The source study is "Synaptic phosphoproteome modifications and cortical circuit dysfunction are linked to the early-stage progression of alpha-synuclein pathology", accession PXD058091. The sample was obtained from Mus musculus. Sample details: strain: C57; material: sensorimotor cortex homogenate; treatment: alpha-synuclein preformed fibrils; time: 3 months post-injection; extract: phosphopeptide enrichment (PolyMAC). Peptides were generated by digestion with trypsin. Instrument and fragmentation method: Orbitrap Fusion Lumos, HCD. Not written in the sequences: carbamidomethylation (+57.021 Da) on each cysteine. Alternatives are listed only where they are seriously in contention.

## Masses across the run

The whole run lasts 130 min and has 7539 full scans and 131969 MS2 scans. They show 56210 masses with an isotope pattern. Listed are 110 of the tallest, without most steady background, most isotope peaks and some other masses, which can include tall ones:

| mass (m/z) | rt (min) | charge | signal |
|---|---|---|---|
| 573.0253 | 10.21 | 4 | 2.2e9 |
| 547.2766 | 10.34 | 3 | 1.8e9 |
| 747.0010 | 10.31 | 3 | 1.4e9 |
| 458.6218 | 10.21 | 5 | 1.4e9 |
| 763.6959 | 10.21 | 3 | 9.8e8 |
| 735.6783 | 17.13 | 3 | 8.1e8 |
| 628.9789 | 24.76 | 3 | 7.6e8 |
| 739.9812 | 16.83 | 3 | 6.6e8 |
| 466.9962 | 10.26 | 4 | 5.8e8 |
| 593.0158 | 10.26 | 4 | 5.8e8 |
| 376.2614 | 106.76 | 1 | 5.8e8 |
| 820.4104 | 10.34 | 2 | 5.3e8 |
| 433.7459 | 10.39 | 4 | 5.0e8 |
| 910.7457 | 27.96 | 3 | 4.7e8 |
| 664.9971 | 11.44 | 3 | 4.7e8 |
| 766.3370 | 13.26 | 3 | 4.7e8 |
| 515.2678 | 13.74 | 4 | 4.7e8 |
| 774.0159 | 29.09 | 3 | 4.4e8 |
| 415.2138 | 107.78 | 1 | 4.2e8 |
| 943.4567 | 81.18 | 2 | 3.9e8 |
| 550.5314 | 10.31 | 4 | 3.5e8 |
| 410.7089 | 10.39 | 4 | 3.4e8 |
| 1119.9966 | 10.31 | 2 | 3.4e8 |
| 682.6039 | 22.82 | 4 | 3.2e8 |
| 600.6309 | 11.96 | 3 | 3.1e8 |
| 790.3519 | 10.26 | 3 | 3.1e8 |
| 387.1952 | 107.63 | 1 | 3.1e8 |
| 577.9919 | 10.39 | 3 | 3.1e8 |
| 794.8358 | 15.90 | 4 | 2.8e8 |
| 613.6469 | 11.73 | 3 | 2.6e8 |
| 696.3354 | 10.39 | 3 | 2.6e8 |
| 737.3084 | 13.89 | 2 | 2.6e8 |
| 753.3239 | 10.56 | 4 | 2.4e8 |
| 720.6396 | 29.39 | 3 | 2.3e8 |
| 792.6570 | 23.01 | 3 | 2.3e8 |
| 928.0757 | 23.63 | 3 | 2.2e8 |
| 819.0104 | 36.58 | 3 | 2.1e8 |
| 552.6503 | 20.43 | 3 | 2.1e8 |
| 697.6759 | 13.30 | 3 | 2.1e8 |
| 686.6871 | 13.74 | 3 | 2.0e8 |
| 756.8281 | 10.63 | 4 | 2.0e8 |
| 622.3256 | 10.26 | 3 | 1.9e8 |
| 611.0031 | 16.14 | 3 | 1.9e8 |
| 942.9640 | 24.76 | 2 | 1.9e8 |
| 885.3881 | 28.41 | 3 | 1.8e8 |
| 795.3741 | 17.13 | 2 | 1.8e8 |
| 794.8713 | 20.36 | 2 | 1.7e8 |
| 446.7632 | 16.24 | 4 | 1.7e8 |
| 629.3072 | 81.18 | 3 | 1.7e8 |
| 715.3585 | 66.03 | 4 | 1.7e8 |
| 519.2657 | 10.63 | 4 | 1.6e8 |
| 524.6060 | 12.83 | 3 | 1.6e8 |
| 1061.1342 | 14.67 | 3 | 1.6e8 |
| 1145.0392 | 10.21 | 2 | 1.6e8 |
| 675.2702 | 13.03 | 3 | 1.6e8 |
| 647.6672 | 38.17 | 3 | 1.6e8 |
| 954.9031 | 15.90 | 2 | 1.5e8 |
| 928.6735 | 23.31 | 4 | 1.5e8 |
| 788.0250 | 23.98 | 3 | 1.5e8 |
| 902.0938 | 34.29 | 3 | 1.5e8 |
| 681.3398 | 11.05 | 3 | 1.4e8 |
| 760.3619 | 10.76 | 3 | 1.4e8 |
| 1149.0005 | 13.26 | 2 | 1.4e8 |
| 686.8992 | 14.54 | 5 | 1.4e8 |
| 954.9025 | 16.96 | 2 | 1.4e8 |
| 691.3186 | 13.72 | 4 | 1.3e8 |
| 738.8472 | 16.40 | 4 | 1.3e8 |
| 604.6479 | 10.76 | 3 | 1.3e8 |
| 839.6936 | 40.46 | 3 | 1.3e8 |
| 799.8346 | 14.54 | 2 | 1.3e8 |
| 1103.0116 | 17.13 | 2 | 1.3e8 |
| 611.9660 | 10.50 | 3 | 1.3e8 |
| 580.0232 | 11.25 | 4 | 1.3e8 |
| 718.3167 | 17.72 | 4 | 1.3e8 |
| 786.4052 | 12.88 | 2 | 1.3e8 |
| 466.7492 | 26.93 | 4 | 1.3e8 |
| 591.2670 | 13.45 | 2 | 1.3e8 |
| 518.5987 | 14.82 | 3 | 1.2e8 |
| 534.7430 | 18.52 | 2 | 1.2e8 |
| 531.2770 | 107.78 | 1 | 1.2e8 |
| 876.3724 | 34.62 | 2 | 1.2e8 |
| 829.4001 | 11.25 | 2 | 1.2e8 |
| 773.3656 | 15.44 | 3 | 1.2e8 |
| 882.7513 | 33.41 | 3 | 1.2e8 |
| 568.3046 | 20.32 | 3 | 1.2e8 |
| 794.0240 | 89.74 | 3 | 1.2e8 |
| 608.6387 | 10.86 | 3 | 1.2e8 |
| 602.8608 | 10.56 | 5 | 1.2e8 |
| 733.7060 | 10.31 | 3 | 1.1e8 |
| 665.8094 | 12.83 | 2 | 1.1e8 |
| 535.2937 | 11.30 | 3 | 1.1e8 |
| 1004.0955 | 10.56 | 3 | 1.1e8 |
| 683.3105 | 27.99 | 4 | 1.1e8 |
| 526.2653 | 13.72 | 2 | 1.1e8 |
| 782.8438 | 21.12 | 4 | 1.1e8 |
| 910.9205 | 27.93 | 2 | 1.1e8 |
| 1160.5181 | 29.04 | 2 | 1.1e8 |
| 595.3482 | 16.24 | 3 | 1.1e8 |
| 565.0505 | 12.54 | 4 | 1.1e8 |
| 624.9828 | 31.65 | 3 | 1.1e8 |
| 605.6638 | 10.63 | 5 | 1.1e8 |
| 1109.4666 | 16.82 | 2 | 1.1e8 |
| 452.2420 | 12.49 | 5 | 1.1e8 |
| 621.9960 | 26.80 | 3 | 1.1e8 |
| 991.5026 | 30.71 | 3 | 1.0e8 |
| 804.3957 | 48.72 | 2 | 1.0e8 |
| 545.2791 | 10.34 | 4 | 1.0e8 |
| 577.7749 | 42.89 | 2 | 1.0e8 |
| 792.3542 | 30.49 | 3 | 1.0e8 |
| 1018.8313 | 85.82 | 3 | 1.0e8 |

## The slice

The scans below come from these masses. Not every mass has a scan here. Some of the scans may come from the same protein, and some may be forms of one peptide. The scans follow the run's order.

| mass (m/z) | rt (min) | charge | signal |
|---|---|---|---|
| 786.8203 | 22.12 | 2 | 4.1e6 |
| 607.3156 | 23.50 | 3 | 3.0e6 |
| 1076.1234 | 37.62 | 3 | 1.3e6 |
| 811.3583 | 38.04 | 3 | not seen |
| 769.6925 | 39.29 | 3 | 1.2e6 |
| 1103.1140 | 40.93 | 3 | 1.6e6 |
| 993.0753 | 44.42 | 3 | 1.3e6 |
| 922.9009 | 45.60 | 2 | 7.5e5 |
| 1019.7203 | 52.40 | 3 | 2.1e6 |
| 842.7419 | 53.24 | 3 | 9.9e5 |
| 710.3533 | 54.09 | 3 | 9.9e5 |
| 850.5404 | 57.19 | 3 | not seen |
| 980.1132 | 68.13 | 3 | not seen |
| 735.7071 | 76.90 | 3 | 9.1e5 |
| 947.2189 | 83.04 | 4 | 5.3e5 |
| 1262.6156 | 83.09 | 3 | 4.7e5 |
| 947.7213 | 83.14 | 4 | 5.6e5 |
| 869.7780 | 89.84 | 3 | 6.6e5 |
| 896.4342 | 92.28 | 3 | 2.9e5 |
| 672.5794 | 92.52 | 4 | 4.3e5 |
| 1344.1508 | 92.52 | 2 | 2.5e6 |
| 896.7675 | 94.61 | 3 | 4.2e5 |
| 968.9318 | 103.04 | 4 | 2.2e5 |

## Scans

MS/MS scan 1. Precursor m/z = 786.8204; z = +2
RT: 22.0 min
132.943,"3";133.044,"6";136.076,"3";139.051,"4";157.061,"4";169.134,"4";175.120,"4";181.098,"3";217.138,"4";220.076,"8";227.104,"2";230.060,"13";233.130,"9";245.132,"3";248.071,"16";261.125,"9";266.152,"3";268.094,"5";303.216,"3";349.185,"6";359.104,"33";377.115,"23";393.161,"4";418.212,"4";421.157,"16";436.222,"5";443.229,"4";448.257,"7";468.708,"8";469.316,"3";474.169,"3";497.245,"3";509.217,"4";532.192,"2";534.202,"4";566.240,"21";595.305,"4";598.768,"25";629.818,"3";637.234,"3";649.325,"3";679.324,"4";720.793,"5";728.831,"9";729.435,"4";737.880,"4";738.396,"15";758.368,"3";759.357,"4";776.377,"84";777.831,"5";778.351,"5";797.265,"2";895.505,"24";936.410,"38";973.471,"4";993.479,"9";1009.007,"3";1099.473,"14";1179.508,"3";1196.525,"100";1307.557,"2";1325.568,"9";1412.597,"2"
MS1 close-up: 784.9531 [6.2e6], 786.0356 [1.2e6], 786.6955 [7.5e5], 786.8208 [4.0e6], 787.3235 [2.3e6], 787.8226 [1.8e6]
First choice: CSEPYCPLGCSSR, 0.99
Source protein: Tenascin-R (Tnr, Q8BYI9)
Fragment assignments: 133.044 = a1 | 136.076 = Y immonium | 175.120 = y1 | 220.076 = a2 | 227.104 = int(EP) | 230.060 = b2-H2O | 233.130 = int(PY-CO) | 248.071 = b2 | 261.125 = int(PY) | 349.185 = y3 | 359.104 = b3-H2O | 377.115 = b3 | 421.157 = int(PYC) | 468.708 = y8^2 | 474.169 = b4 | 509.217 = y4 | 566.240 = y5 | 598.768 = y10^2 | 637.234 = b5 | 679.324 = y6 | 758.368 = y7-H2O | 759.357 = y7-NH3 | 776.377 = y7 | 797.265 = b6 | 936.410 = y8 | 1099.473 = y9 | 1179.508 = y10-NH3 | 1196.525 = y10 | 1307.557 = y11-H2O | 1325.568 = y11 | 1412.597 = y12

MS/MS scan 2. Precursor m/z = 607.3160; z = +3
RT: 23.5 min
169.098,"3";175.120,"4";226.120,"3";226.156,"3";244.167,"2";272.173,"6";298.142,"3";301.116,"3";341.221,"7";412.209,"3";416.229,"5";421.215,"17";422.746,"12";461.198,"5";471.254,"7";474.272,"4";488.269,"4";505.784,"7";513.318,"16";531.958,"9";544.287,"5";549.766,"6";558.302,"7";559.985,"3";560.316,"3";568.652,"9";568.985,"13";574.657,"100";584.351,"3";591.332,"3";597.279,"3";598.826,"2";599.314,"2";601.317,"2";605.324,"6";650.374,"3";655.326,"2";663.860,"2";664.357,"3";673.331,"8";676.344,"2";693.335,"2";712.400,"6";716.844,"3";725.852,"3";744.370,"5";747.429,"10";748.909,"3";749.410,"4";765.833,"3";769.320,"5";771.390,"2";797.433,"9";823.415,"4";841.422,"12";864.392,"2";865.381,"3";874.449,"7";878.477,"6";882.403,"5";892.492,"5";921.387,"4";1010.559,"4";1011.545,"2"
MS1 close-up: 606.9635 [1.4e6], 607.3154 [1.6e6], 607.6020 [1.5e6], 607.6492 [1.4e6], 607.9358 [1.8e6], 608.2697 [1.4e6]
First choice: KPGLSQTPS(ph)PPHPQLR, 0.99
Source protein: Cortactin-binding protein 2 (Cttnbp2, B9EJA2)
Fragment assignments: 175.120 = y1 | 226.120 = int(PQ) | 226.156 = b2 | 422.746 = y7^2 | 488.269 = b10-H3PO4^2 | 505.784 = y9-H3PO4^2 | 513.318 = y4 | 574.657 = precursor-H3PO4^3 | 601.317 = precursor-H2O^3 | 605.324 = b12-H3PO4^2 | 650.374 = y5 | 663.860 = y12-H3PO4^2 | 664.357 = y12-H3PO4^2 isotope | 712.400 = b7 | 747.429 = y6 | 748.909 = y14-H3PO4^2 | 749.410 = y14-H3PO4^2 isotope | 797.433 = y15-H3PO4^2 | 823.415 = b15^2 | 878.477 = b9-H3PO4 | 1010.559 = y9-H3PO4

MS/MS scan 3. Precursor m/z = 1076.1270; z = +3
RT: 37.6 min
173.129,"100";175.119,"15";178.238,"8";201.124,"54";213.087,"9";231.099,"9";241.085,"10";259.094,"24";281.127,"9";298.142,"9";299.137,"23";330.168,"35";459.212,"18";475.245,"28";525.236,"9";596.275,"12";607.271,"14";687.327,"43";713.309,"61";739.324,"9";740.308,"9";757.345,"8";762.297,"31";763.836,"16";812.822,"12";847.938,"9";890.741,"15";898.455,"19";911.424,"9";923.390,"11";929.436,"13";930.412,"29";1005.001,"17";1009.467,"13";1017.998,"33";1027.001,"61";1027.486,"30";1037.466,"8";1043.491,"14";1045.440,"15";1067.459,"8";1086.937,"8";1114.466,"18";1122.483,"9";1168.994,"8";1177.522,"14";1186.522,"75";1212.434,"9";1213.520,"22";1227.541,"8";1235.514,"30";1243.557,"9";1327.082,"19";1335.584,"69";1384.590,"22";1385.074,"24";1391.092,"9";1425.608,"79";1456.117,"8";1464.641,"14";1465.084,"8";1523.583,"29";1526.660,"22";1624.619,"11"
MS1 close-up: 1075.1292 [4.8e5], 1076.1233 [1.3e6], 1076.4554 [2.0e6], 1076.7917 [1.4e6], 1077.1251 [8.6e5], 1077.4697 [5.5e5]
First choice: TVEEPSNPEASSSTSVTPDVS(ph)DNEPDHYR, 0.99
Source protein: Phosphatidylinositol 3,4,5-trisphosphate 3-phosphatase and dual-specificity protein phosphatase PTEN (Pten, Q3UUN5)
Fragment assignments: 173.129 = a2 | 175.119 = y1 | 201.124 = b2 | 213.087 = int(PD) | 231.099 = int(EE-CO) | 241.085 = int(EE-H2O) | 259.094 = int(EE) | 281.127 = int(PSN-H2O) | 298.142 = int(PEA) | 299.137 = int(PSN) | 330.168 = b3 | 459.212 = b4 | 475.245 = y3 | 525.236 = int(PSNPE) | 596.275 = int(PSNPEA) | 607.271 = y10-H3PO4^2 | 687.327 = y5 | 713.309 = y12-H3PO4^2 | 739.324 = b7-H2O | 740.308 = b7-NH3 | 757.345 = b7 | 762.297 = y12^2 | 763.836 = y13-H3PO4^2 | 812.822 = y13^2 | 930.412 = y7 | 1045.440 = y8 | 1086.937 = y19^2 | 1114.466 = y9-H3PO4 | 1186.522 = y22-H3PO4^2 | 1212.434 = y9 | 1213.520 = y10-H3PO4 | 1235.514 = y22^2 | 1243.557 = y23-H3PO4^2 | 1335.584 = y25-H3PO4^2 | 1384.590 = y25^2 | 1425.608 = y12-H3PO4 | 1464.641 = y27-H3PO4^2 | 1523.583 = y12 | 1526.660 = y13-H3PO4 | 1624.619 = y13

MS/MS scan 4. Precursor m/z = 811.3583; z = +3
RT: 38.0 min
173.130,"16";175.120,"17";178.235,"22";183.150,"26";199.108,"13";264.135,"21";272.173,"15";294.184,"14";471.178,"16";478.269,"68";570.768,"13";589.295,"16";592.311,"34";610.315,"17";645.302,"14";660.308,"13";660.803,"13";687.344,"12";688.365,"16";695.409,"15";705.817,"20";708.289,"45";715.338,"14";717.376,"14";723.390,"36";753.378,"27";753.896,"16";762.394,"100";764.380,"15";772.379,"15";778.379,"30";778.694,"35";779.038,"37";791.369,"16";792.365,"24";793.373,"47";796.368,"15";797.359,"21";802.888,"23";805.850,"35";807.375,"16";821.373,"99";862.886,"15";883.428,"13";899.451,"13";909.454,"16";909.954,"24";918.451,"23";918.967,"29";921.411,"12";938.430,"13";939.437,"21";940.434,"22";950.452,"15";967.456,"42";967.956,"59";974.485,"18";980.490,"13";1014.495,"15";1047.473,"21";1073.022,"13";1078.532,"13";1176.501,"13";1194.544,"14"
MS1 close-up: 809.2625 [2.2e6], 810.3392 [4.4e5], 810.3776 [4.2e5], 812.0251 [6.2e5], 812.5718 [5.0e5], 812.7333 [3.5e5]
First choice: RQS(ph)QQLPEEDCM(ox)QLNPSFK via the M+1 peak, 0.99
Source protein: Inactive phospholipid phosphatase 7 (Plpp7, Q91WB2)
Fragment assignments: 294.184 = y2 | 471.178 = int(PEED) | 478.269 = y4 | 570.768 = y9^2 | 592.311 = y5 | 610.315 = b5-H3PO4 | 688.365 = y6-NH3 | 708.289 = b5 | 723.390 = b6-H3PO4 | 793.373 = a6 | 805.850 = y13^2 | 821.373 = b6 | 980.490 = y8 | 1047.473 = b8 | 1078.532 = b9-H3PO4 | 1176.501 = b9

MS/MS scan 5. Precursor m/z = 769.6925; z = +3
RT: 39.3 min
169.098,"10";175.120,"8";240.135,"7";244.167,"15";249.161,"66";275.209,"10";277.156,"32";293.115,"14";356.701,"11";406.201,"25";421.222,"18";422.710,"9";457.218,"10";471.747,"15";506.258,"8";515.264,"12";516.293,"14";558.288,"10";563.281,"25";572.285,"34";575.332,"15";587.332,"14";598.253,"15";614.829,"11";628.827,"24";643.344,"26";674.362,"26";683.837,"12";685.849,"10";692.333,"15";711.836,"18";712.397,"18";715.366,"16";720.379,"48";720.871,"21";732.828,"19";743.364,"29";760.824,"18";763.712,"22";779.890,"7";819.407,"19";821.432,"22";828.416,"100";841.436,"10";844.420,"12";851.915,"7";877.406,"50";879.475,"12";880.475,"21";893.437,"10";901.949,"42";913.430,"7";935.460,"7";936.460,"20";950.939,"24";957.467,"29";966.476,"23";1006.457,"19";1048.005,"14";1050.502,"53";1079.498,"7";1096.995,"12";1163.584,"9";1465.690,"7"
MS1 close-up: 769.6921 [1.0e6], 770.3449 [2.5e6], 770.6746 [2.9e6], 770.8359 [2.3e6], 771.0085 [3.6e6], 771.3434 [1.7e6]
First choice: IYEFPET(ph)DDEEENKLVKK via the M+1 peak, 0.90
Source protein: Septin-7 (Septin7, O55131)
Fragment assignments: 249.161 = a2 | 275.209 = y2 | 277.156 = b2 | 406.201 = b3 | 715.366 = y12-H3PO4^2 | 779.890 = y13-H3PO4^2 | 828.416 = y14-H3PO4^2 | 877.406 = y14^2 | 901.949 = y15-H3PO4^2 | 950.939 = y15^2 | 966.476 = y16-H3PO4^2 | 1006.457 = y16-H2O^2 | 1048.005 = y17-H3PO4^2 | 1096.995 = y17^2

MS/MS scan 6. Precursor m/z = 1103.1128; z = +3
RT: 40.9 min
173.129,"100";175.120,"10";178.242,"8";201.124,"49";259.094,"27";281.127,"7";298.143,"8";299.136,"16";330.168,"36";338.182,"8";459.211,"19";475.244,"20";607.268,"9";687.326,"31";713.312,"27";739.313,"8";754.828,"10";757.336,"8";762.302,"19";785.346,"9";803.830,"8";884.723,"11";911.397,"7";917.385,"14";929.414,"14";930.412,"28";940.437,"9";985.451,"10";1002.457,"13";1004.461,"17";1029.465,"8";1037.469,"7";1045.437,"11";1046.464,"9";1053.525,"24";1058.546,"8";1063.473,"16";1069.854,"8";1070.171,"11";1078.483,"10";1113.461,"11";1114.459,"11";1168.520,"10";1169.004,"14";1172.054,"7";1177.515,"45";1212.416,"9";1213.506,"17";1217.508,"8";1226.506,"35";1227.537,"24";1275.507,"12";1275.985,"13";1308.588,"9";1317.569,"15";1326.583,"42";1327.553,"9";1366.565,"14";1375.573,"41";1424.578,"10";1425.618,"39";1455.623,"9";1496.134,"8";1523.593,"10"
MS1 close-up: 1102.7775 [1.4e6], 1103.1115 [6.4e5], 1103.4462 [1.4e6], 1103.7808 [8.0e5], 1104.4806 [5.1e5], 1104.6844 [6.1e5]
First choice: TVEEPSNPEASSSTSVT(ph)PDVS(ph)DNEPDHYR via the M+1 peak, 0.55; alternatively TVEEPSNPEASSSTS(ph)VTPDVS(ph)DNEPDHYR via the M+1 peak, 0.15; alternatively TVEEPSNPEAS(ph)SSTSVTPDVS(ph)DNEPDHYR via the M+1 peak, 0.10; alternatively TVEEPSNPEASSS(ph)TSVTPDVS(ph)DNEPDHYR via the M+1 peak, 0.05
Too few site-determining ions to place the modification firmly.
Source protein: Phosphatidylinositol 3,4,5-trisphosphate 3-phosphatase and dual-specificity protein phosphatase PTEN (Pten, Q3UUN5)
Fragment assignments for the leading candidate: 173.129 = a2 | 175.120 = y1 | 201.124 = b2 | 259.094 = int(EE) | 281.127 = int(PSN-H2O) | 298.143 = int(PEA) | 299.136 = int(PSN) | 330.168 = b3 | 338.182 = y2 | 459.211 = b4 | 475.244 = y3 | 607.268 = y10-H3PO4^2 | 687.326 = y5 | 713.312 = y12-H3PO4^2 | 757.336 = b7 | 762.302 = y12^2 | 930.412 = y7 | 1045.437 = y8 | 1113.461 = y20-H3PO4^2 | 1114.459 = y9-H3PO4 | 1226.506 = y22-H3PO4^2 | 1275.507 = y22^2 | 1375.573 = y25-H3PO4^2 | 1424.578 = y25^2 | 1425.618 = y12-H3PO4 | 1523.593 = y12

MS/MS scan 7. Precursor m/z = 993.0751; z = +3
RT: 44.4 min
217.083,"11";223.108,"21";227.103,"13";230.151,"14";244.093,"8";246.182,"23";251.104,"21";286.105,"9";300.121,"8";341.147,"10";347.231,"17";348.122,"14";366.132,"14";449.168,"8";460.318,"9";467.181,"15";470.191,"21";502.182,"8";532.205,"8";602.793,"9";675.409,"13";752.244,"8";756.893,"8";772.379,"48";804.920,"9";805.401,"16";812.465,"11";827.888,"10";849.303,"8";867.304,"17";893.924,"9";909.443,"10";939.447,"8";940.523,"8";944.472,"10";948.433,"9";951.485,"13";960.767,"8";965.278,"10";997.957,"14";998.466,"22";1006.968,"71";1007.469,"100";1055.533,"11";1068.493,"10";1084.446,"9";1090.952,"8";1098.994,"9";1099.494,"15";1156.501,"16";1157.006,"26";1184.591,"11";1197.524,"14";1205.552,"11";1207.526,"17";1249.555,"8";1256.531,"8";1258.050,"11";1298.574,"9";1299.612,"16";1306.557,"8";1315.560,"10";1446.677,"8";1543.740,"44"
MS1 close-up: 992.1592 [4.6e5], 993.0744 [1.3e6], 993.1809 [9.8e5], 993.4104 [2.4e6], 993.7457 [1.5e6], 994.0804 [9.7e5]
First choice: YSDTTDS(ph)DPENEPFDEDQHSQITKV, 0.99
Source protein: Phosphatidylinositol 3,4,5-trisphosphate 3-phosphatase and dual-specificity protein phosphatase PTEN (Pten, Q3UUN5)
Fragment assignments: 217.083 = int(DT) | 223.108 = a2 | 227.103 = int(PE) | 230.151 = int(TK) | 244.093 = int(EN) | 246.182 = y2 | 251.104 = b2 | 341.147 = int(PEN) | 347.231 = y3 | 348.122 = b3-H2O | 366.132 = b3 | 449.168 = b4-H2O | 460.318 = y4 | 467.181 = b4 | 470.191 = int(PENE) | 675.409 = y6 | 772.379 = y13^2 | 812.465 = y7 | 827.888 = y14-H2O^2 | 867.304 = b8-H3PO4 | 893.924 = y15^2 | 940.523 = y8 | 965.278 = b8 | 997.957 = y17-H2O^2 | 998.466 = y17-NH3^2 | 1006.968 = y17^2 | 1007.469 = y17^2 isotope | 1055.533 = y9 | 1098.994 = y19-H3PO4^2 | 1099.494 = y19-H3PO4^2 isotope | 1156.501 = y20-H3PO4^2 | 1157.006 = y20-H3PO4^2 isotope | 1184.591 = y10 | 1299.612 = y11 | 1306.557 = y22^2 | 1446.677 = y12 | 1543.740 = y13

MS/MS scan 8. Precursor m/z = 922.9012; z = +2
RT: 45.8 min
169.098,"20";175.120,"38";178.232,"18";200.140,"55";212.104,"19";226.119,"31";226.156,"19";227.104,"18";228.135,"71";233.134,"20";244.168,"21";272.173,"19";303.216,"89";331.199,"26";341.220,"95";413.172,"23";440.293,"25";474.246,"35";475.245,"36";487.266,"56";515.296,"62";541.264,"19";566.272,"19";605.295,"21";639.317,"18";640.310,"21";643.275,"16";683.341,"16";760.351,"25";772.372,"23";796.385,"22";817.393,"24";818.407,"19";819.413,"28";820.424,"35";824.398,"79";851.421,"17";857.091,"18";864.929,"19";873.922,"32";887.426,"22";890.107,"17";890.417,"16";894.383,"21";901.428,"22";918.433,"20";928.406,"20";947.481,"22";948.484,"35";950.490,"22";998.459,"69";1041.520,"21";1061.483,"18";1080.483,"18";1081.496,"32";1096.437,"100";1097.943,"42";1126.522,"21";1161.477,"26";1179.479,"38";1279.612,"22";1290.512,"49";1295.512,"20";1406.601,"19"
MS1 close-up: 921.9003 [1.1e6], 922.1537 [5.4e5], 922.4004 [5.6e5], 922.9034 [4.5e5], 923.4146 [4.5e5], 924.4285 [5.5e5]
First choice: NILVQT(ph)PESES(ph)PQSR, 0.85; alternatively NILVQT(ph)PES(ph)ESPQSR, 0.10
Too few site-determining ions to place the modification firmly.
Source protein: E3 ubiquitin-protein ligase TRIM9 (Trim9, Q8C7M3)
Fragment assignments for the leading candidate: 175.120 = y1 | 200.140 = a2 | 228.135 = b2 | 341.220 = b3 | 440.293 = b4 | 487.266 = y4 | 760.351 = y13-H3PO4^2 | 998.459 = y9-H3PO4 | 1096.437 = y9 | 1179.479 = y10-H3PO4 | 1406.601 = y12-H3PO4

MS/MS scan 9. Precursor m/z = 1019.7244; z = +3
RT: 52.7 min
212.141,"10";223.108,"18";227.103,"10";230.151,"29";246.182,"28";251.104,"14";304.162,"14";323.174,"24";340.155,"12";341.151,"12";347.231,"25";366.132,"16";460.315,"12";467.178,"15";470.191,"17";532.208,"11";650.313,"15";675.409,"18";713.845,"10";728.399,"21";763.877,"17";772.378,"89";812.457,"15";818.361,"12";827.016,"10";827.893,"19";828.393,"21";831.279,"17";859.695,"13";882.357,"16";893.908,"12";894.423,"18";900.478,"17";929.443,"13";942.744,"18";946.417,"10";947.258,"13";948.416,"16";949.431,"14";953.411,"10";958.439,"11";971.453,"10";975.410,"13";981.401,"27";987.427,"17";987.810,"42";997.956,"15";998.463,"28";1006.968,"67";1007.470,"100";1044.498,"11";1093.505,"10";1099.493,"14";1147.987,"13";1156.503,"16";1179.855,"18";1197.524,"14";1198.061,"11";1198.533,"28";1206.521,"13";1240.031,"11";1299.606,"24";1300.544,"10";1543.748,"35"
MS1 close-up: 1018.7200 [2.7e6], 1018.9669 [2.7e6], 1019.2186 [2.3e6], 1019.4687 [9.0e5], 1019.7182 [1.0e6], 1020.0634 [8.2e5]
Compared with scan 7, the neutral mass is about 79.95 Da heavier. Shared peaks include scan 7's y4, y6, y7, y11, y13, y13^2, y15^2 and y17^2.
First choice: YSDTT(ph)DS(ph)DPENEPFDEDQHSQITKV, 0.55; alternatively YSDT(ph)TDS(ph)DPENEPFDEDQHSQITKV, 0.30
Too few site-determining ions to place the modification firmly.
Source protein: Phosphatidylinositol 3,4,5-trisphosphate 3-phosphatase and dual-specificity protein phosphatase PTEN (Pten, Q3UUN5)
Fragment assignments for the leading candidate: 212.141 = int(TK-H2O) | 223.108 = a2 | 227.103 = int(PE) | 230.151 = int(TK) | 246.182 = y2 | 251.104 = b2 | 347.231 = y3 | 366.132 = b3 | 460.315 = y4 | 467.178 = b4 | 470.191 = int(PENE) | 650.313 = y11^2 | 675.409 = y6 | 772.378 = y13^2 | 812.457 = y7 | 827.893 = y14-H2O^2 | 828.393 = y14-NH3^2 | 893.908 = y15^2 | 947.258 = b8-H3PO4 | 949.431 = y16-H2O^2 | 958.439 = y16^2 | 997.956 = y17-H2O^2 | 998.463 = y17-NH3^2 | 1006.968 = y17^2 | 1007.470 = y17^2 isotope | 1147.987 = y19^2 | 1156.503 = y20-H3PO4^2 | 1299.606 = y11 | 1543.748 = y13

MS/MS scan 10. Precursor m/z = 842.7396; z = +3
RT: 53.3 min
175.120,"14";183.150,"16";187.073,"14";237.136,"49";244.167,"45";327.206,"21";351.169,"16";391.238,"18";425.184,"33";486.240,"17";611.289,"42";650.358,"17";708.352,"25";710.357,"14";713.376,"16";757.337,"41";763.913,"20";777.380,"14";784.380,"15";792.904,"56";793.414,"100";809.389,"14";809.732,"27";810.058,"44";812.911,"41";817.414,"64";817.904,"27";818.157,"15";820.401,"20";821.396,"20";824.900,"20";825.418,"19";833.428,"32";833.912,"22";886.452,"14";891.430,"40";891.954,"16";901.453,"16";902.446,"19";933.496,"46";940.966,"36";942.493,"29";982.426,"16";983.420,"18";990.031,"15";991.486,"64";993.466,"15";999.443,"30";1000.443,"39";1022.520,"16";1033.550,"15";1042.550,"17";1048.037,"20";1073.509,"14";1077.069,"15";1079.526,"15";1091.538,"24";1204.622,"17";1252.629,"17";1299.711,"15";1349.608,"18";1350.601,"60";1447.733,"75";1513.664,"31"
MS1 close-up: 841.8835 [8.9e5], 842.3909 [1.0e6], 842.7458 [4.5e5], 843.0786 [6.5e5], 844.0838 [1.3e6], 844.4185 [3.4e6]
First choice: ADASSLTVDVTS(ph)PASKVPTTVEDR, 0.75; alternatively ADASSLTVDVT(ph)SPASKVPTTVEDR, 0.15
Too few site-determining ions to place the modification firmly.
Source protein: Golgi reassembly-stacking protein 2 (Gorasp2, Q99JX3)
Fragment assignments for the leading candidate: 175.120 = y1 | 187.073 = b2 | 650.358 = y12^2 | 784.380 = y14^2 | 817.414 = y7 | 824.900 = y15-H2O^2 | 833.912 = y15^2 | 891.430 = y16^2 | 891.954 = y17-H3PO4^2 | 940.966 = y17^2 | 942.493 = y18-H3PO4^2 | 991.486 = y18^2 | 1042.550 = y20-H3PO4^2 | 1048.037 = y19^2 | 1091.538 = y20^2 | 1299.711 = y12

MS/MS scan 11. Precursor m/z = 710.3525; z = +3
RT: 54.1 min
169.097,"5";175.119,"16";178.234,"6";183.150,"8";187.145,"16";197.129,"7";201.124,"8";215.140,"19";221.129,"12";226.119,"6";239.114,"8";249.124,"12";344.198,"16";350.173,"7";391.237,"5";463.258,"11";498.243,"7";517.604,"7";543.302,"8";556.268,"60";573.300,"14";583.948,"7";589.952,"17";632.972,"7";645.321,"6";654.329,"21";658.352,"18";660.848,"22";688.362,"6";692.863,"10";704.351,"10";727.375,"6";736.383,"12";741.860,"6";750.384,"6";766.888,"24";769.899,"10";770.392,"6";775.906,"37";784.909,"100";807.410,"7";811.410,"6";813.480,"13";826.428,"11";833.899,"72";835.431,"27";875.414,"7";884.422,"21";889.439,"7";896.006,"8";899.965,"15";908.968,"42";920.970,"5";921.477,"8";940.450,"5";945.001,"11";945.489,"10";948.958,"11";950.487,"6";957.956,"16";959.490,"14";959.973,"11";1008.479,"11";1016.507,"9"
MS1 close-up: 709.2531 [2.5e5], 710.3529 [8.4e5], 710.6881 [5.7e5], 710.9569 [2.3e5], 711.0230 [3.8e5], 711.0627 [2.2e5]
First choice: ITFTPSS(ph)GISSEVTVPRDR, 0.98
Source protein: Tenascin-R (Tnr, Q8BYI9)
Fragment assignments: 175.119 = y1 | 187.145 = a2 | 197.129 = b2-H2O | 201.124 = int(IS) | 215.140 = b2 | 221.129 = int(TF-CO) | 249.124 = int(TF) | 344.198 = b3-H2O | 350.173 = int(TFT) | 463.258 = b4 | 543.302 = y4 | 573.300 = y10^2 | 589.952 = y16^3 | 658.352 = y12^2 | 692.863 = y13-H3PO4^2 | 704.351 = precursor-H2O^3 | 736.383 = y14-H3PO4^2 | 741.860 = y13^2 | 784.909 = y15-H3PO4^2 | 833.899 = y15^2 | 835.431 = y16-H3PO4^2 | 875.414 = y16-H2O^2 | 884.422 = y16^2 | 908.968 = y17-H3PO4^2 | 948.958 = y17-H2O^2 | 957.956 = y17^2 | 959.490 = y18-H3PO4^2 | 1008.479 = y18^2

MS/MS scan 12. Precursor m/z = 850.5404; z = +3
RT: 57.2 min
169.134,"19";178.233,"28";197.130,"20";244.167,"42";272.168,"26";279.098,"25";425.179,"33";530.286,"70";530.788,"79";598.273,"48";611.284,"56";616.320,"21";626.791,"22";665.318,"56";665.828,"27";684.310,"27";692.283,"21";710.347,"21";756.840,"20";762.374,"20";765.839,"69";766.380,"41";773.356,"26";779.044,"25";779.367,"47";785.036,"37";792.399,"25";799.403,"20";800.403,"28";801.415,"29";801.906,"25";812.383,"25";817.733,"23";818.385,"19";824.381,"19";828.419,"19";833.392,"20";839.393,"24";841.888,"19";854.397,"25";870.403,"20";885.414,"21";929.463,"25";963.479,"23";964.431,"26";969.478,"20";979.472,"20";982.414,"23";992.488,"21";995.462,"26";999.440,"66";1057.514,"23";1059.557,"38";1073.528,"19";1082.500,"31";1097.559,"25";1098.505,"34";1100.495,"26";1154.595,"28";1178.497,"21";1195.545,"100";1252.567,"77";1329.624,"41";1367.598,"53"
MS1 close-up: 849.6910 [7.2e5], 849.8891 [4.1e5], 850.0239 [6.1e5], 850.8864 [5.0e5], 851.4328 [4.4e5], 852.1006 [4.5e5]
First choice: no reliable match

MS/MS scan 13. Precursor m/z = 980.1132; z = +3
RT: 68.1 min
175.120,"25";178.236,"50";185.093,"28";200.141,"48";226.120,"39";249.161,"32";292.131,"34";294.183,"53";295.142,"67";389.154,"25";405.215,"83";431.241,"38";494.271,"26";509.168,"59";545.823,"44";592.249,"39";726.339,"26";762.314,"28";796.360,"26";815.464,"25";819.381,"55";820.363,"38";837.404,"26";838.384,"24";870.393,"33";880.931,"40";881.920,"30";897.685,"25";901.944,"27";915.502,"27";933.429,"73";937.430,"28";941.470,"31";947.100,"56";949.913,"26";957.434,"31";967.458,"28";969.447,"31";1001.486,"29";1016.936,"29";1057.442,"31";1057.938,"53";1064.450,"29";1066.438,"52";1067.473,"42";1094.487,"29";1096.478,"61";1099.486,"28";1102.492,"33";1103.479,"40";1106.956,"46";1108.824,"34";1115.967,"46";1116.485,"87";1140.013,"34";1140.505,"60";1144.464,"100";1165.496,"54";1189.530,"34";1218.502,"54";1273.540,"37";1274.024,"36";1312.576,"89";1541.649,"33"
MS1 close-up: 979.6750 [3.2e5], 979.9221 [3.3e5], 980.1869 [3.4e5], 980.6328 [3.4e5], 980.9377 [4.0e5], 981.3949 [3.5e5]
First choice: unknown

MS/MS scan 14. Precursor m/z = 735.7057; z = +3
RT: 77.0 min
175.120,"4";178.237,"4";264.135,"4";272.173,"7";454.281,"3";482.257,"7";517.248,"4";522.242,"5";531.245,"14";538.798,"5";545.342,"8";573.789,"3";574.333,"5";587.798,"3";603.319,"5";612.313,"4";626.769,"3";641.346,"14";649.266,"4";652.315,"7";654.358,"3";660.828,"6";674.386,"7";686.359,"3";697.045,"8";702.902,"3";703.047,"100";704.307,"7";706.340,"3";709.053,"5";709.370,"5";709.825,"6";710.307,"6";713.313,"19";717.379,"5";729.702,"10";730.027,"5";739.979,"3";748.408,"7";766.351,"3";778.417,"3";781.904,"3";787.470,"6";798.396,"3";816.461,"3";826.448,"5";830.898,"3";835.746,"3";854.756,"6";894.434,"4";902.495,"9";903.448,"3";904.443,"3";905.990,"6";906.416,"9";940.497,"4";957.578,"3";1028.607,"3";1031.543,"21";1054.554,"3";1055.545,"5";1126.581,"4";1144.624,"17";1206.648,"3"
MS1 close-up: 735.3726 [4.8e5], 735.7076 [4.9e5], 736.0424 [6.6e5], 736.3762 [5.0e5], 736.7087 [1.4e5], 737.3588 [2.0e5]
First choice: RAS(ph)LSDLTHLEDIEGLTVR, 0.70; alternatively RASLS(ph)DLTHLEDIEGLTVR, 0.30
Too few site-determining ions to place the modification firmly.
Source protein: E3 ubiquitin-protein ligase rififylin (Rffl, Q6ZQM0)
Fragment assignments for the leading candidate: 175.120 = y1 | 482.257 = b9-H3PO4^2 | 522.242 = b9-H2O^2 | 531.245 = b9^2 | 538.798 = b10-H3PO4^2 | 545.342 = y5 | 603.319 = b11-H3PO4^2 | 612.313 = b6-H3PO4 | 641.346 = y11^2 | 652.315 = b11^2 | 660.828 = b12-H3PO4^2 | 674.386 = y6 | 703.047 = precursor-H3PO4^3 | 709.825 = b12^2 | 717.379 = b13-H3PO4^2 | 729.702 = precursor-H2O^3 | 730.027 = precursor-NH3^3 | 748.408 = y13^2 | 781.904 = b14-H3PO4^2 | 787.470 = y7 | 826.448 = b8-H3PO4 | 830.898 = b14^2 | 902.495 = y8 | 905.990 = y16^2 | 906.416 = b8-H2O | 940.497 = y17-H3PO4^2 | 1031.543 = y9 | 1144.624 = y10

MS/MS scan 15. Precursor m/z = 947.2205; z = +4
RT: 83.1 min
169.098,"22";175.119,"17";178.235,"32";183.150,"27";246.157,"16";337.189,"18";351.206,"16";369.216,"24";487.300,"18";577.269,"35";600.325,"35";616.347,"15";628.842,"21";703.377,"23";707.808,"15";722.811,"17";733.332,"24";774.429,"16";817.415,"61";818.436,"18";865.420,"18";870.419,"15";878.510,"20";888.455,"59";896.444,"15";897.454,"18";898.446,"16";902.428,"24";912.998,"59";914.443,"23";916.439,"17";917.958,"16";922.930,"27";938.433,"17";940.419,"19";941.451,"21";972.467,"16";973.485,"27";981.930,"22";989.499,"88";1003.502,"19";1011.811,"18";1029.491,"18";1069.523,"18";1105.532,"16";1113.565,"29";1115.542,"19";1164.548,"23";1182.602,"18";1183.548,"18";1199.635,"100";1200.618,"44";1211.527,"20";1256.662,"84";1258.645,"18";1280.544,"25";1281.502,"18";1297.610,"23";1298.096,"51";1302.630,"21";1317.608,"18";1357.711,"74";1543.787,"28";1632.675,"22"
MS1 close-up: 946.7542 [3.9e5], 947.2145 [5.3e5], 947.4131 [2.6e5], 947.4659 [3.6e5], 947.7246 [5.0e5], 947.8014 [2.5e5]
First choice: TTAGTYSS(ph)PPPASYSTLQAPALSVTGPITANSEQIAR, 0.35; alternatively TTAGT(ph)YSSPPPASYSTLQAPALSVTGPITANSEQIAR, 0.10; alternatively TT(ph)AGTYSSPPPASYSTLQAPALSVTGPITANSEQIAR, 0.10; alternatively T(ph)TAGTYSSPPPASYSTLQAPALSVTGPITANSEQIAR, 0.10
Too few site-determining ions to place the modification firmly.
Source protein: TOM1-like protein 2 (Tom1l2, Q5SRX1), if the peptide is right
Fragment assignments for the leading candidate: 169.098 = int(PA) | 175.119 = y1 | 246.157 = y2 | 369.216 = int(PALS) | 487.300 = y4 | 577.269 = b6-H2O | 600.325 = y11^2 | 616.347 = y5 | 628.842 = y12^2 | 703.377 = y6 | 817.415 = y7 | 888.455 = y8 | 912.998 = y18^2 | 972.467 = y9-NH3 | 989.499 = y9 | 1182.602 = y11-NH3 | 1199.635 = y11 | 1256.662 = y12 | 1357.711 = y13

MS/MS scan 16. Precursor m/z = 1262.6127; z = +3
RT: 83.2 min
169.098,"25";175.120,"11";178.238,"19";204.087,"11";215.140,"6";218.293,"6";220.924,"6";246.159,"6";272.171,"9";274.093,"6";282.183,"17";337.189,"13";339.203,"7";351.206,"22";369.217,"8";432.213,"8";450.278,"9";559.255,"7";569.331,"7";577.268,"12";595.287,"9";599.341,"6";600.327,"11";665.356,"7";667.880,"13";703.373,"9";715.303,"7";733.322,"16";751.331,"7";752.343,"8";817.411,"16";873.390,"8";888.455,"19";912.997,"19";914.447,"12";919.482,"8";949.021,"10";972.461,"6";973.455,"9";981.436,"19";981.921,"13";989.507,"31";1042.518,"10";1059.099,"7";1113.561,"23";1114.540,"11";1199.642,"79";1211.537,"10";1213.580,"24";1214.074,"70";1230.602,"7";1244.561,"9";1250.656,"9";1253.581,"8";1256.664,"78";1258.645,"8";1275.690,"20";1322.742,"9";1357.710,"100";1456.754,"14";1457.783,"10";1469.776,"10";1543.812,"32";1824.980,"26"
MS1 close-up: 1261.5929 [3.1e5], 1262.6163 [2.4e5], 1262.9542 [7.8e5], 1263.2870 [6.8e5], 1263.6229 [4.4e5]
First choice: TTAGTYSS(ph)PPPASYSTLQAPALSVTGPITANSEQIAR, 0.50; alternatively TTAGTYS(ph)SPPPASYSTLQAPALSVTGPITANSEQIAR, 0.10; alternatively TTAGTYSSPPPAS(ph)YSTLQAPALSVTGPITANSEQIAR, 0.10; alternatively TTAGTYSSPPPASYS(ph)TLQAPALSVTGPITANSEQIAR, 0.05
Too few site-determining ions to place the modification firmly.
Source protein: TOM1-like protein 2 (Tom1l2, Q5SRX1), if the peptide is right
Fragment assignments for the leading candidate: 169.098 = int(PA) | 175.120 = y1 | 215.140 = int(TL) | 246.159 = y2 | 282.183 = int(PAL) | 369.217 = int(PALS) | 432.213 = b5 | 569.331 = int(PALSVT) | 577.268 = b6-H2O | 600.327 = y11^2 | 703.373 = y6 | 751.331 = b8-H3PO4 | 817.411 = y7 | 888.455 = y8 | 912.997 = y18^2 | 972.461 = y9-NH3 | 989.507 = y9 | 1199.642 = y11 | 1256.664 = y12 | 1357.710 = y13 | 1456.754 = y14 | 1543.812 = y15 | 1824.980 = y18

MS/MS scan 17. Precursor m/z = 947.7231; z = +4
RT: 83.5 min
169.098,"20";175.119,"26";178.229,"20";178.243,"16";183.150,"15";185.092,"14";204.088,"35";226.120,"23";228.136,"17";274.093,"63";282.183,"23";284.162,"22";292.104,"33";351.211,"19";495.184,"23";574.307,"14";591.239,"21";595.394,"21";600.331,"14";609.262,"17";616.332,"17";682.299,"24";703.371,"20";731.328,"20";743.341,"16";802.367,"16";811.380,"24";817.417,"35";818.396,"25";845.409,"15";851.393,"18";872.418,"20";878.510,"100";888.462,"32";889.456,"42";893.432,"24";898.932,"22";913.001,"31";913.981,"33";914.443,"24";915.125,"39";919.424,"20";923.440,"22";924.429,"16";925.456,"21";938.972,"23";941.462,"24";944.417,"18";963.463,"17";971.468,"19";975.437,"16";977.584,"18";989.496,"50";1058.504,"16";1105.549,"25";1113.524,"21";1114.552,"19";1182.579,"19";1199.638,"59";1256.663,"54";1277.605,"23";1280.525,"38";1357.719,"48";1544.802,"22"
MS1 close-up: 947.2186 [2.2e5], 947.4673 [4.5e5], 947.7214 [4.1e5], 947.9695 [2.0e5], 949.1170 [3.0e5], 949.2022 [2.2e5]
First choice: TTAGTYSS(ph)PPPASYSTLQAPALSVTGPITANSEQIAR via the M+2 peak, 0.45; alternatively TT(ph)AGTYSSPPPASYSTLQAPALSVTGPITANSEQIAR via the M+2 peak, 0.05; alternatively TTAGTYS(ph)SPPPASYSTLQAPALSVTGPITANSEQIAR via the M+2 peak, 0.05; alternatively TTAGTYSSPPPASY(ph)STLQAPALSVTGPITANSEQIAR via the M+2 peak, 0.05
Too few site-determining ions to place the modification firmly.
Source protein: TOM1-like protein 2 (Tom1l2, Q5SRX1), if the peptide is right
Fragment assignments for the leading candidate: 175.119 = y1 | 185.092 = b2-H2O | 282.183 = int(PAL) | 600.331 = y11^2 | 616.332 = y5 | 682.299 = b7 | 703.371 = y6 | 817.417 = y7 | 888.462 = y8 | 913.001 = y18^2 | 989.496 = y9 | 1113.524 = b12-H3PO4 | 1199.638 = y11 | 1256.663 = y12 | 1280.525 = b13-H2O | 1357.719 = y13

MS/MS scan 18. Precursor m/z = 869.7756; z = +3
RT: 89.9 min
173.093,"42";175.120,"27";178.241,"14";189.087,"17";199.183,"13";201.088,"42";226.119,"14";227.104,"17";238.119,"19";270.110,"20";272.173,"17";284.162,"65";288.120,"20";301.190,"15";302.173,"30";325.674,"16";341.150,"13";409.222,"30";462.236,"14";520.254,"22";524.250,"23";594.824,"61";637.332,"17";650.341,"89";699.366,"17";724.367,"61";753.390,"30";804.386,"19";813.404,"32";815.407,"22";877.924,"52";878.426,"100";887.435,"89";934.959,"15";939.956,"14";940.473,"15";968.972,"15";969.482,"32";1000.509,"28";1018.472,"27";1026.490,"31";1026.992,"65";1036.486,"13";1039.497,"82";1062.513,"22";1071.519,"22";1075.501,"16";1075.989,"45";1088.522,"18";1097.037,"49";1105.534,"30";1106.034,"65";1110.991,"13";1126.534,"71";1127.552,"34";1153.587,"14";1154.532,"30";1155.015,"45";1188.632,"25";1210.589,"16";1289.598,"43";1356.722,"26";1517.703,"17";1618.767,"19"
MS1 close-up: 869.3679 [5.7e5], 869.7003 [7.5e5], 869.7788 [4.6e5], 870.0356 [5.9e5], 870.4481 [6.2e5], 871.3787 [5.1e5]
First choice: STLINSLFLTDLYSPEYPGPSHR, 0.90
Source protein: Septin-7 (Septin7, O55131)
Fragment assignments: 175.120 = y1 | 189.087 = b2 | 284.162 = b3-H2O | 302.173 = b3 | 325.674 = y6^2 | 462.236 = int(NSLF) | 520.254 = y9^2 | 650.341 = y6 | 813.404 = y7 | 939.956 = y16^2 | 1039.497 = y9 | 1088.522 = y19-NH3^2 | 1097.037 = y19^2 | 1126.534 = y10 | 1153.587 = y20^2 | 1188.632 = b11-NH3 | 1289.598 = y11 | 1517.703 = y13 | 1618.767 = y14

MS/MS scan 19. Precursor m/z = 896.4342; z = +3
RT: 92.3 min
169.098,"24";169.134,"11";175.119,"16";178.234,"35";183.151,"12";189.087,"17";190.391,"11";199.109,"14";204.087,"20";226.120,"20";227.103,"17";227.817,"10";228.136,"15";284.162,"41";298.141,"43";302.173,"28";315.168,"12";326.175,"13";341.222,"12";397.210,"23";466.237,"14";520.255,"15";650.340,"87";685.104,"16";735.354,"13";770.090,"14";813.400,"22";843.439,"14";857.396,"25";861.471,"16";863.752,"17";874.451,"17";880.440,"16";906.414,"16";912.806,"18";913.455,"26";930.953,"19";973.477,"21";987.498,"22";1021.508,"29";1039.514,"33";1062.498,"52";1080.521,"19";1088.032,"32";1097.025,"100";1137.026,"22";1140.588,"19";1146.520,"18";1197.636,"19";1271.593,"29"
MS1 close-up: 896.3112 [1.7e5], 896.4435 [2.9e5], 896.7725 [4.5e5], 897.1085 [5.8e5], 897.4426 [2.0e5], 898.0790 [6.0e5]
Against scan 18, this peptide measures about 79.98 Da heavier. Shared peaks include scan 18's b2, b3, y1, y6, y7, y9 and y9^2. Shifted by that mass, divided by the ion's charge: that scan's y19^2 to 1137.026.
First choice: STLINSLFLTDLYS(ph)PEYPGPSHR, 0.99
Source protein: Septin-7 (Septin7, O55131)
Fragment assignments: 175.119 = y1 | 189.087 = b2 | 284.162 = b3-H2O | 302.173 = b3 | 315.168 = int(INS) | 341.222 = int(LIN) | 520.255 = y9^2 | 650.340 = y6 | 813.400 = y7 | 906.414 = y15^2 | 930.953 = y16-H3PO4^2 | 987.498 = y17-H3PO4^2 | 1021.508 = y9-H2O | 1039.514 = y9 | 1088.032 = y19-H3PO4^2 | 1137.026 = y19^2 | 1271.593 = y11-H3PO4

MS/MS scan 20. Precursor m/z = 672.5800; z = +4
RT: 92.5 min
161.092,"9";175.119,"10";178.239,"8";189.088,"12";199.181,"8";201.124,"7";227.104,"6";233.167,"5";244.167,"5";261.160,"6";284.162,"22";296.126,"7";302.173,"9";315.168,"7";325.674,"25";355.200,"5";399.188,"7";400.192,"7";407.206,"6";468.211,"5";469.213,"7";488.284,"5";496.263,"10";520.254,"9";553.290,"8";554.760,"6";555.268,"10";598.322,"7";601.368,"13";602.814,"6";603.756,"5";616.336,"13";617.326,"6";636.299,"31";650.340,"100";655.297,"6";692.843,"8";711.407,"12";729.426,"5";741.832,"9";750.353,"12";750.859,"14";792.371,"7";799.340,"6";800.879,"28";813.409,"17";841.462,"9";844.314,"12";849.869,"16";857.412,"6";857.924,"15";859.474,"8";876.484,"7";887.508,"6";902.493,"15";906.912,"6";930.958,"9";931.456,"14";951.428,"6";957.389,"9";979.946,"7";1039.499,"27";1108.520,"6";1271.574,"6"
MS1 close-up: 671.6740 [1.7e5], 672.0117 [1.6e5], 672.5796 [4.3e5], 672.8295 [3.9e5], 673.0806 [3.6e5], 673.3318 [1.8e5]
Same neutral mass as scan 19, in a different charge state and at about the same time. Shared peaks include scan 19's b2, b3, y1, y6, y7, y9 and y9^2.
First choice: STLINSLFLTDLYS(ph)PEYPGPSHR, 0.99
Source protein: Septin-7 (Septin7, O55131)
Fragment assignments: 161.092 = a2 | 175.119 = y1 | 189.088 = b2 | 201.124 = int(SL) | 227.104 = int(PE) | 233.167 = int(LF-CO) | 261.160 = int(LF) | 284.162 = b3-H2O | 302.173 = b3 | 315.168 = int(INS) | 325.674 = y6^2 | 407.206 = y7^2 | 496.263 = y4 | 520.254 = y9^2 | 553.290 = y5 | 554.760 = y10-H3PO4^2 | 598.322 = b6-H2O | 603.756 = y10^2 | 616.336 = b6 | 636.299 = y11-H3PO4^2 | 650.340 = y6 | 692.843 = y12-H3PO4^2 | 711.407 = b7-H2O | 729.426 = b7 | 741.832 = y12^2 | 750.353 = y13-H3PO4^2 | 750.859 = y13-H3PO4^2 isotope | 799.340 = y13^2 | 800.879 = y14-H3PO4^2 | 813.409 = y7 | 849.869 = y14^2 | 857.412 = y15-H3PO4^2 | 859.474 = b8-NH3 | 876.484 = b8 | 930.958 = y16-H3PO4^2 | 931.456 = y16-H3PO4^2 isotope | 979.946 = y16^2 | 1039.499 = y9 | 1108.520 = y10-H3PO4 | 1271.574 = y11-H3PO4

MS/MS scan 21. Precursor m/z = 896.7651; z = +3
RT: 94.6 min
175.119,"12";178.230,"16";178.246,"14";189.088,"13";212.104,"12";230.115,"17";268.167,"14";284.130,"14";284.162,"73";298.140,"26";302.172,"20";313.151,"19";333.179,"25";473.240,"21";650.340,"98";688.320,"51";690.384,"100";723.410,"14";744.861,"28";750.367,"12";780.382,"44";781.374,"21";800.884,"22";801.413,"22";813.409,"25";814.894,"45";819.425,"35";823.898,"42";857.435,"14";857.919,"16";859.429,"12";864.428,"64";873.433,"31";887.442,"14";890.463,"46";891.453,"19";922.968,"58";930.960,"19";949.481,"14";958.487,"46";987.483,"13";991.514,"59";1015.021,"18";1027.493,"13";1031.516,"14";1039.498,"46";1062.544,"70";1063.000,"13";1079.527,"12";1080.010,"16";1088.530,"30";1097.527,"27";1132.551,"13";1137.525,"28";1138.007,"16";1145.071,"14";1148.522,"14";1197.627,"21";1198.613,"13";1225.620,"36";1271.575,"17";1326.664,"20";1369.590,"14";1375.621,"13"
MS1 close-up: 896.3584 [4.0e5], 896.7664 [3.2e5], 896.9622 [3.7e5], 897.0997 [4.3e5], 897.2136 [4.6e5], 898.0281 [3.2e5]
First choice: STLINSLFLTDLYS(ph)PEYPGPSHR via the M+1 peak, 0.50; alternatively STLIN(deam)SLFLT(ph)DLYSPEYPGPSHR, 0.45
Source protein: Septin-7 (Septin7, O55131)
Fragment assignments for the leading candidate: 175.119 = y1 | 189.088 = b2 | 284.162 = b3-H2O | 302.172 = b3 | 650.340 = y6 | 800.884 = y14-H3PO4^2 | 813.409 = y7 | 930.960 = y16-H3PO4^2 | 987.483 = y17-H3PO4^2 | 1027.493 = y17-H2O^2 | 1039.498 = y9 | 1080.010 = y18^2 | 1271.575 = y11-H3PO4

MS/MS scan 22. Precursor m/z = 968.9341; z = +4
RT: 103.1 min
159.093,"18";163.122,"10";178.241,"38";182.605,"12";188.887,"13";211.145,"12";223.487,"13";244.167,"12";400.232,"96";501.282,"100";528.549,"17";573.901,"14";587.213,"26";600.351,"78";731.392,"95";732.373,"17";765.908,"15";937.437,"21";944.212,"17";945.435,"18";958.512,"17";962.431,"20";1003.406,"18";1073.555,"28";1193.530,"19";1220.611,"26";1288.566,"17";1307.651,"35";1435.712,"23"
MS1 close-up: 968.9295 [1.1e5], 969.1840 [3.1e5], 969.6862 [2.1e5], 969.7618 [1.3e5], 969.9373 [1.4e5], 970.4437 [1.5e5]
First choice: TDIPACEESPT(ph)PTLEEVCAWAQSFDNLMVTPAGR, 0.55; alternatively TDIPACEESPTPT(ph)LEEVCAWAQSFDNLMVTPAGR, 0.15; alternatively TDIPACEES(ph)PTPTLEEVCAWAQSFDNLMVTPAGR, 0.15
Too few site-determining ions to place the modification firmly.
Source protein: Regulator of G-protein signaling 20 (Rgs20, Q9QZB1)
Fragment assignments for the leading candidate: 159.093 = W immonium | 211.145 = int(IP) | 400.232 = y4 | 501.282 = y5 | 587.213 = int(PACEE) | 600.351 = y6 | 731.392 = y7 | 958.512 = y9 | 1003.406 = b9 | 1073.555 = y10 | 1220.611 = y11 | 1307.651 = y12 | 1435.712 = y13

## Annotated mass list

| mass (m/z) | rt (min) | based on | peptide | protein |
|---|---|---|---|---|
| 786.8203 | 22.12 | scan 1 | CSEPYCPLGCSSR | Tnr |
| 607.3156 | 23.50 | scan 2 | KPGLSQTPS(ph)PPHPQLR | Cttnbp2 |
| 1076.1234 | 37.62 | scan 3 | TVEEPSNPEASSSTSVTPDVS(ph)DNEPDHYR | Pten |
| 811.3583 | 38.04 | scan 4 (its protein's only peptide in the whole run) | RQS(ph)QQLPEEDCM(ox)QLNPSFK via the M+1 peak | Plpp7 (rests on one peptide) |
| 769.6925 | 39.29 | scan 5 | IYEFPET(ph)DDEEENKLVKK via the M+1 peak | Septin7 |
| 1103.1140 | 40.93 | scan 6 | TVEEPSNPEASSSTSVT(ph)PDVS(ph)DNEPDHYR via the M+1 peak (site uncertain) | Pten |
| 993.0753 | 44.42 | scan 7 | YSDTTDS(ph)DPENEPFDEDQHSQITKV | Pten |
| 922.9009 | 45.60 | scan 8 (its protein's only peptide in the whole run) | NILVQT(ph)PESES(ph)PQSR (site uncertain) | Trim9 (rests on one peptide) |
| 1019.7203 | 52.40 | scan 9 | YSDTT(ph)DS(ph)DPENEPFDEDQHSQITKV (site uncertain) | Pten |
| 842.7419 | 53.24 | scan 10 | ADASSLTVDVTS(ph)PASKVPTTVEDR (site uncertain) | Gorasp2 |
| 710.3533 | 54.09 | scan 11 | ITFTPSS(ph)GISSEVTVPRDR | Tnr |
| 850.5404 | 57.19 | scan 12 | unknown | - |
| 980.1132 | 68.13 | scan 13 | unknown | - |
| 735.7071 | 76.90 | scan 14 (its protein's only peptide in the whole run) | RAS(ph)LSDLTHLEDIEGLTVR (site uncertain) | Rffl (rests on one peptide) |
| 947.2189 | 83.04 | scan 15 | TTAGTYSS(ph)PPPASYSTLQAPALSVTGPITANSEQIAR (only a guess) | Tom1l2, if the peptide is right |
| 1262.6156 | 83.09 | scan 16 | TTAGTYSS(ph)PPPASYSTLQAPALSVTGPITANSEQIAR (uncertain) | Tom1l2, if the peptide is right |
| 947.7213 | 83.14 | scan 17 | TTAGTYSS(ph)PPPASYSTLQAPALSVTGPITANSEQIAR via the M+2 peak (only a guess) | Tom1l2, if the peptide is right |
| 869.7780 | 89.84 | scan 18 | STLINSLFLTDLYSPEYPGPSHR | Septin7 |
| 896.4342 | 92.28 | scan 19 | STLINSLFLTDLYS(ph)PEYPGPSHR | Septin7 |
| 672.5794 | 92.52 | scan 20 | STLINSLFLTDLYS(ph)PEYPGPSHR | Septin7 |
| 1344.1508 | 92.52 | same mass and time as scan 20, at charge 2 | STLINSLFLTDLYS(ph)PEYPGPSHR | Septin7 |
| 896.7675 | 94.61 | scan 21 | STLINSLFLTDLYS(ph)PEYPGPSHR via the M+1 peak (modification uncertain) | Septin7 |
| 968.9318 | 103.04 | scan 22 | TDIPACEESPT(ph)PTLEEVCAWAQSFDNLMVTPAGR (site uncertain) | Rgs20 |

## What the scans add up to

- Scans 1 and 11: 2 peptides of Tenascin-R (Tnr, Q8BYI9). These scans cover residues 199-211 and 718-736 of its 1358 residues.
- Scans 3, 6, 7 and 9: 2 peptides of Phosphatidylinositol 3,4,5-trisphosphate 3-phosphatase and dual-specificity protein phosphatase PTEN (Pten, Q3UUN5). These scans cover residues 354-407 of its 407 residues.
- Scans 5, 18, 19, 20 and 21: 2 peptides of Septin-7 (Septin7, O55131). These scans cover residues 63-85 and 221-238 of its 436 residues.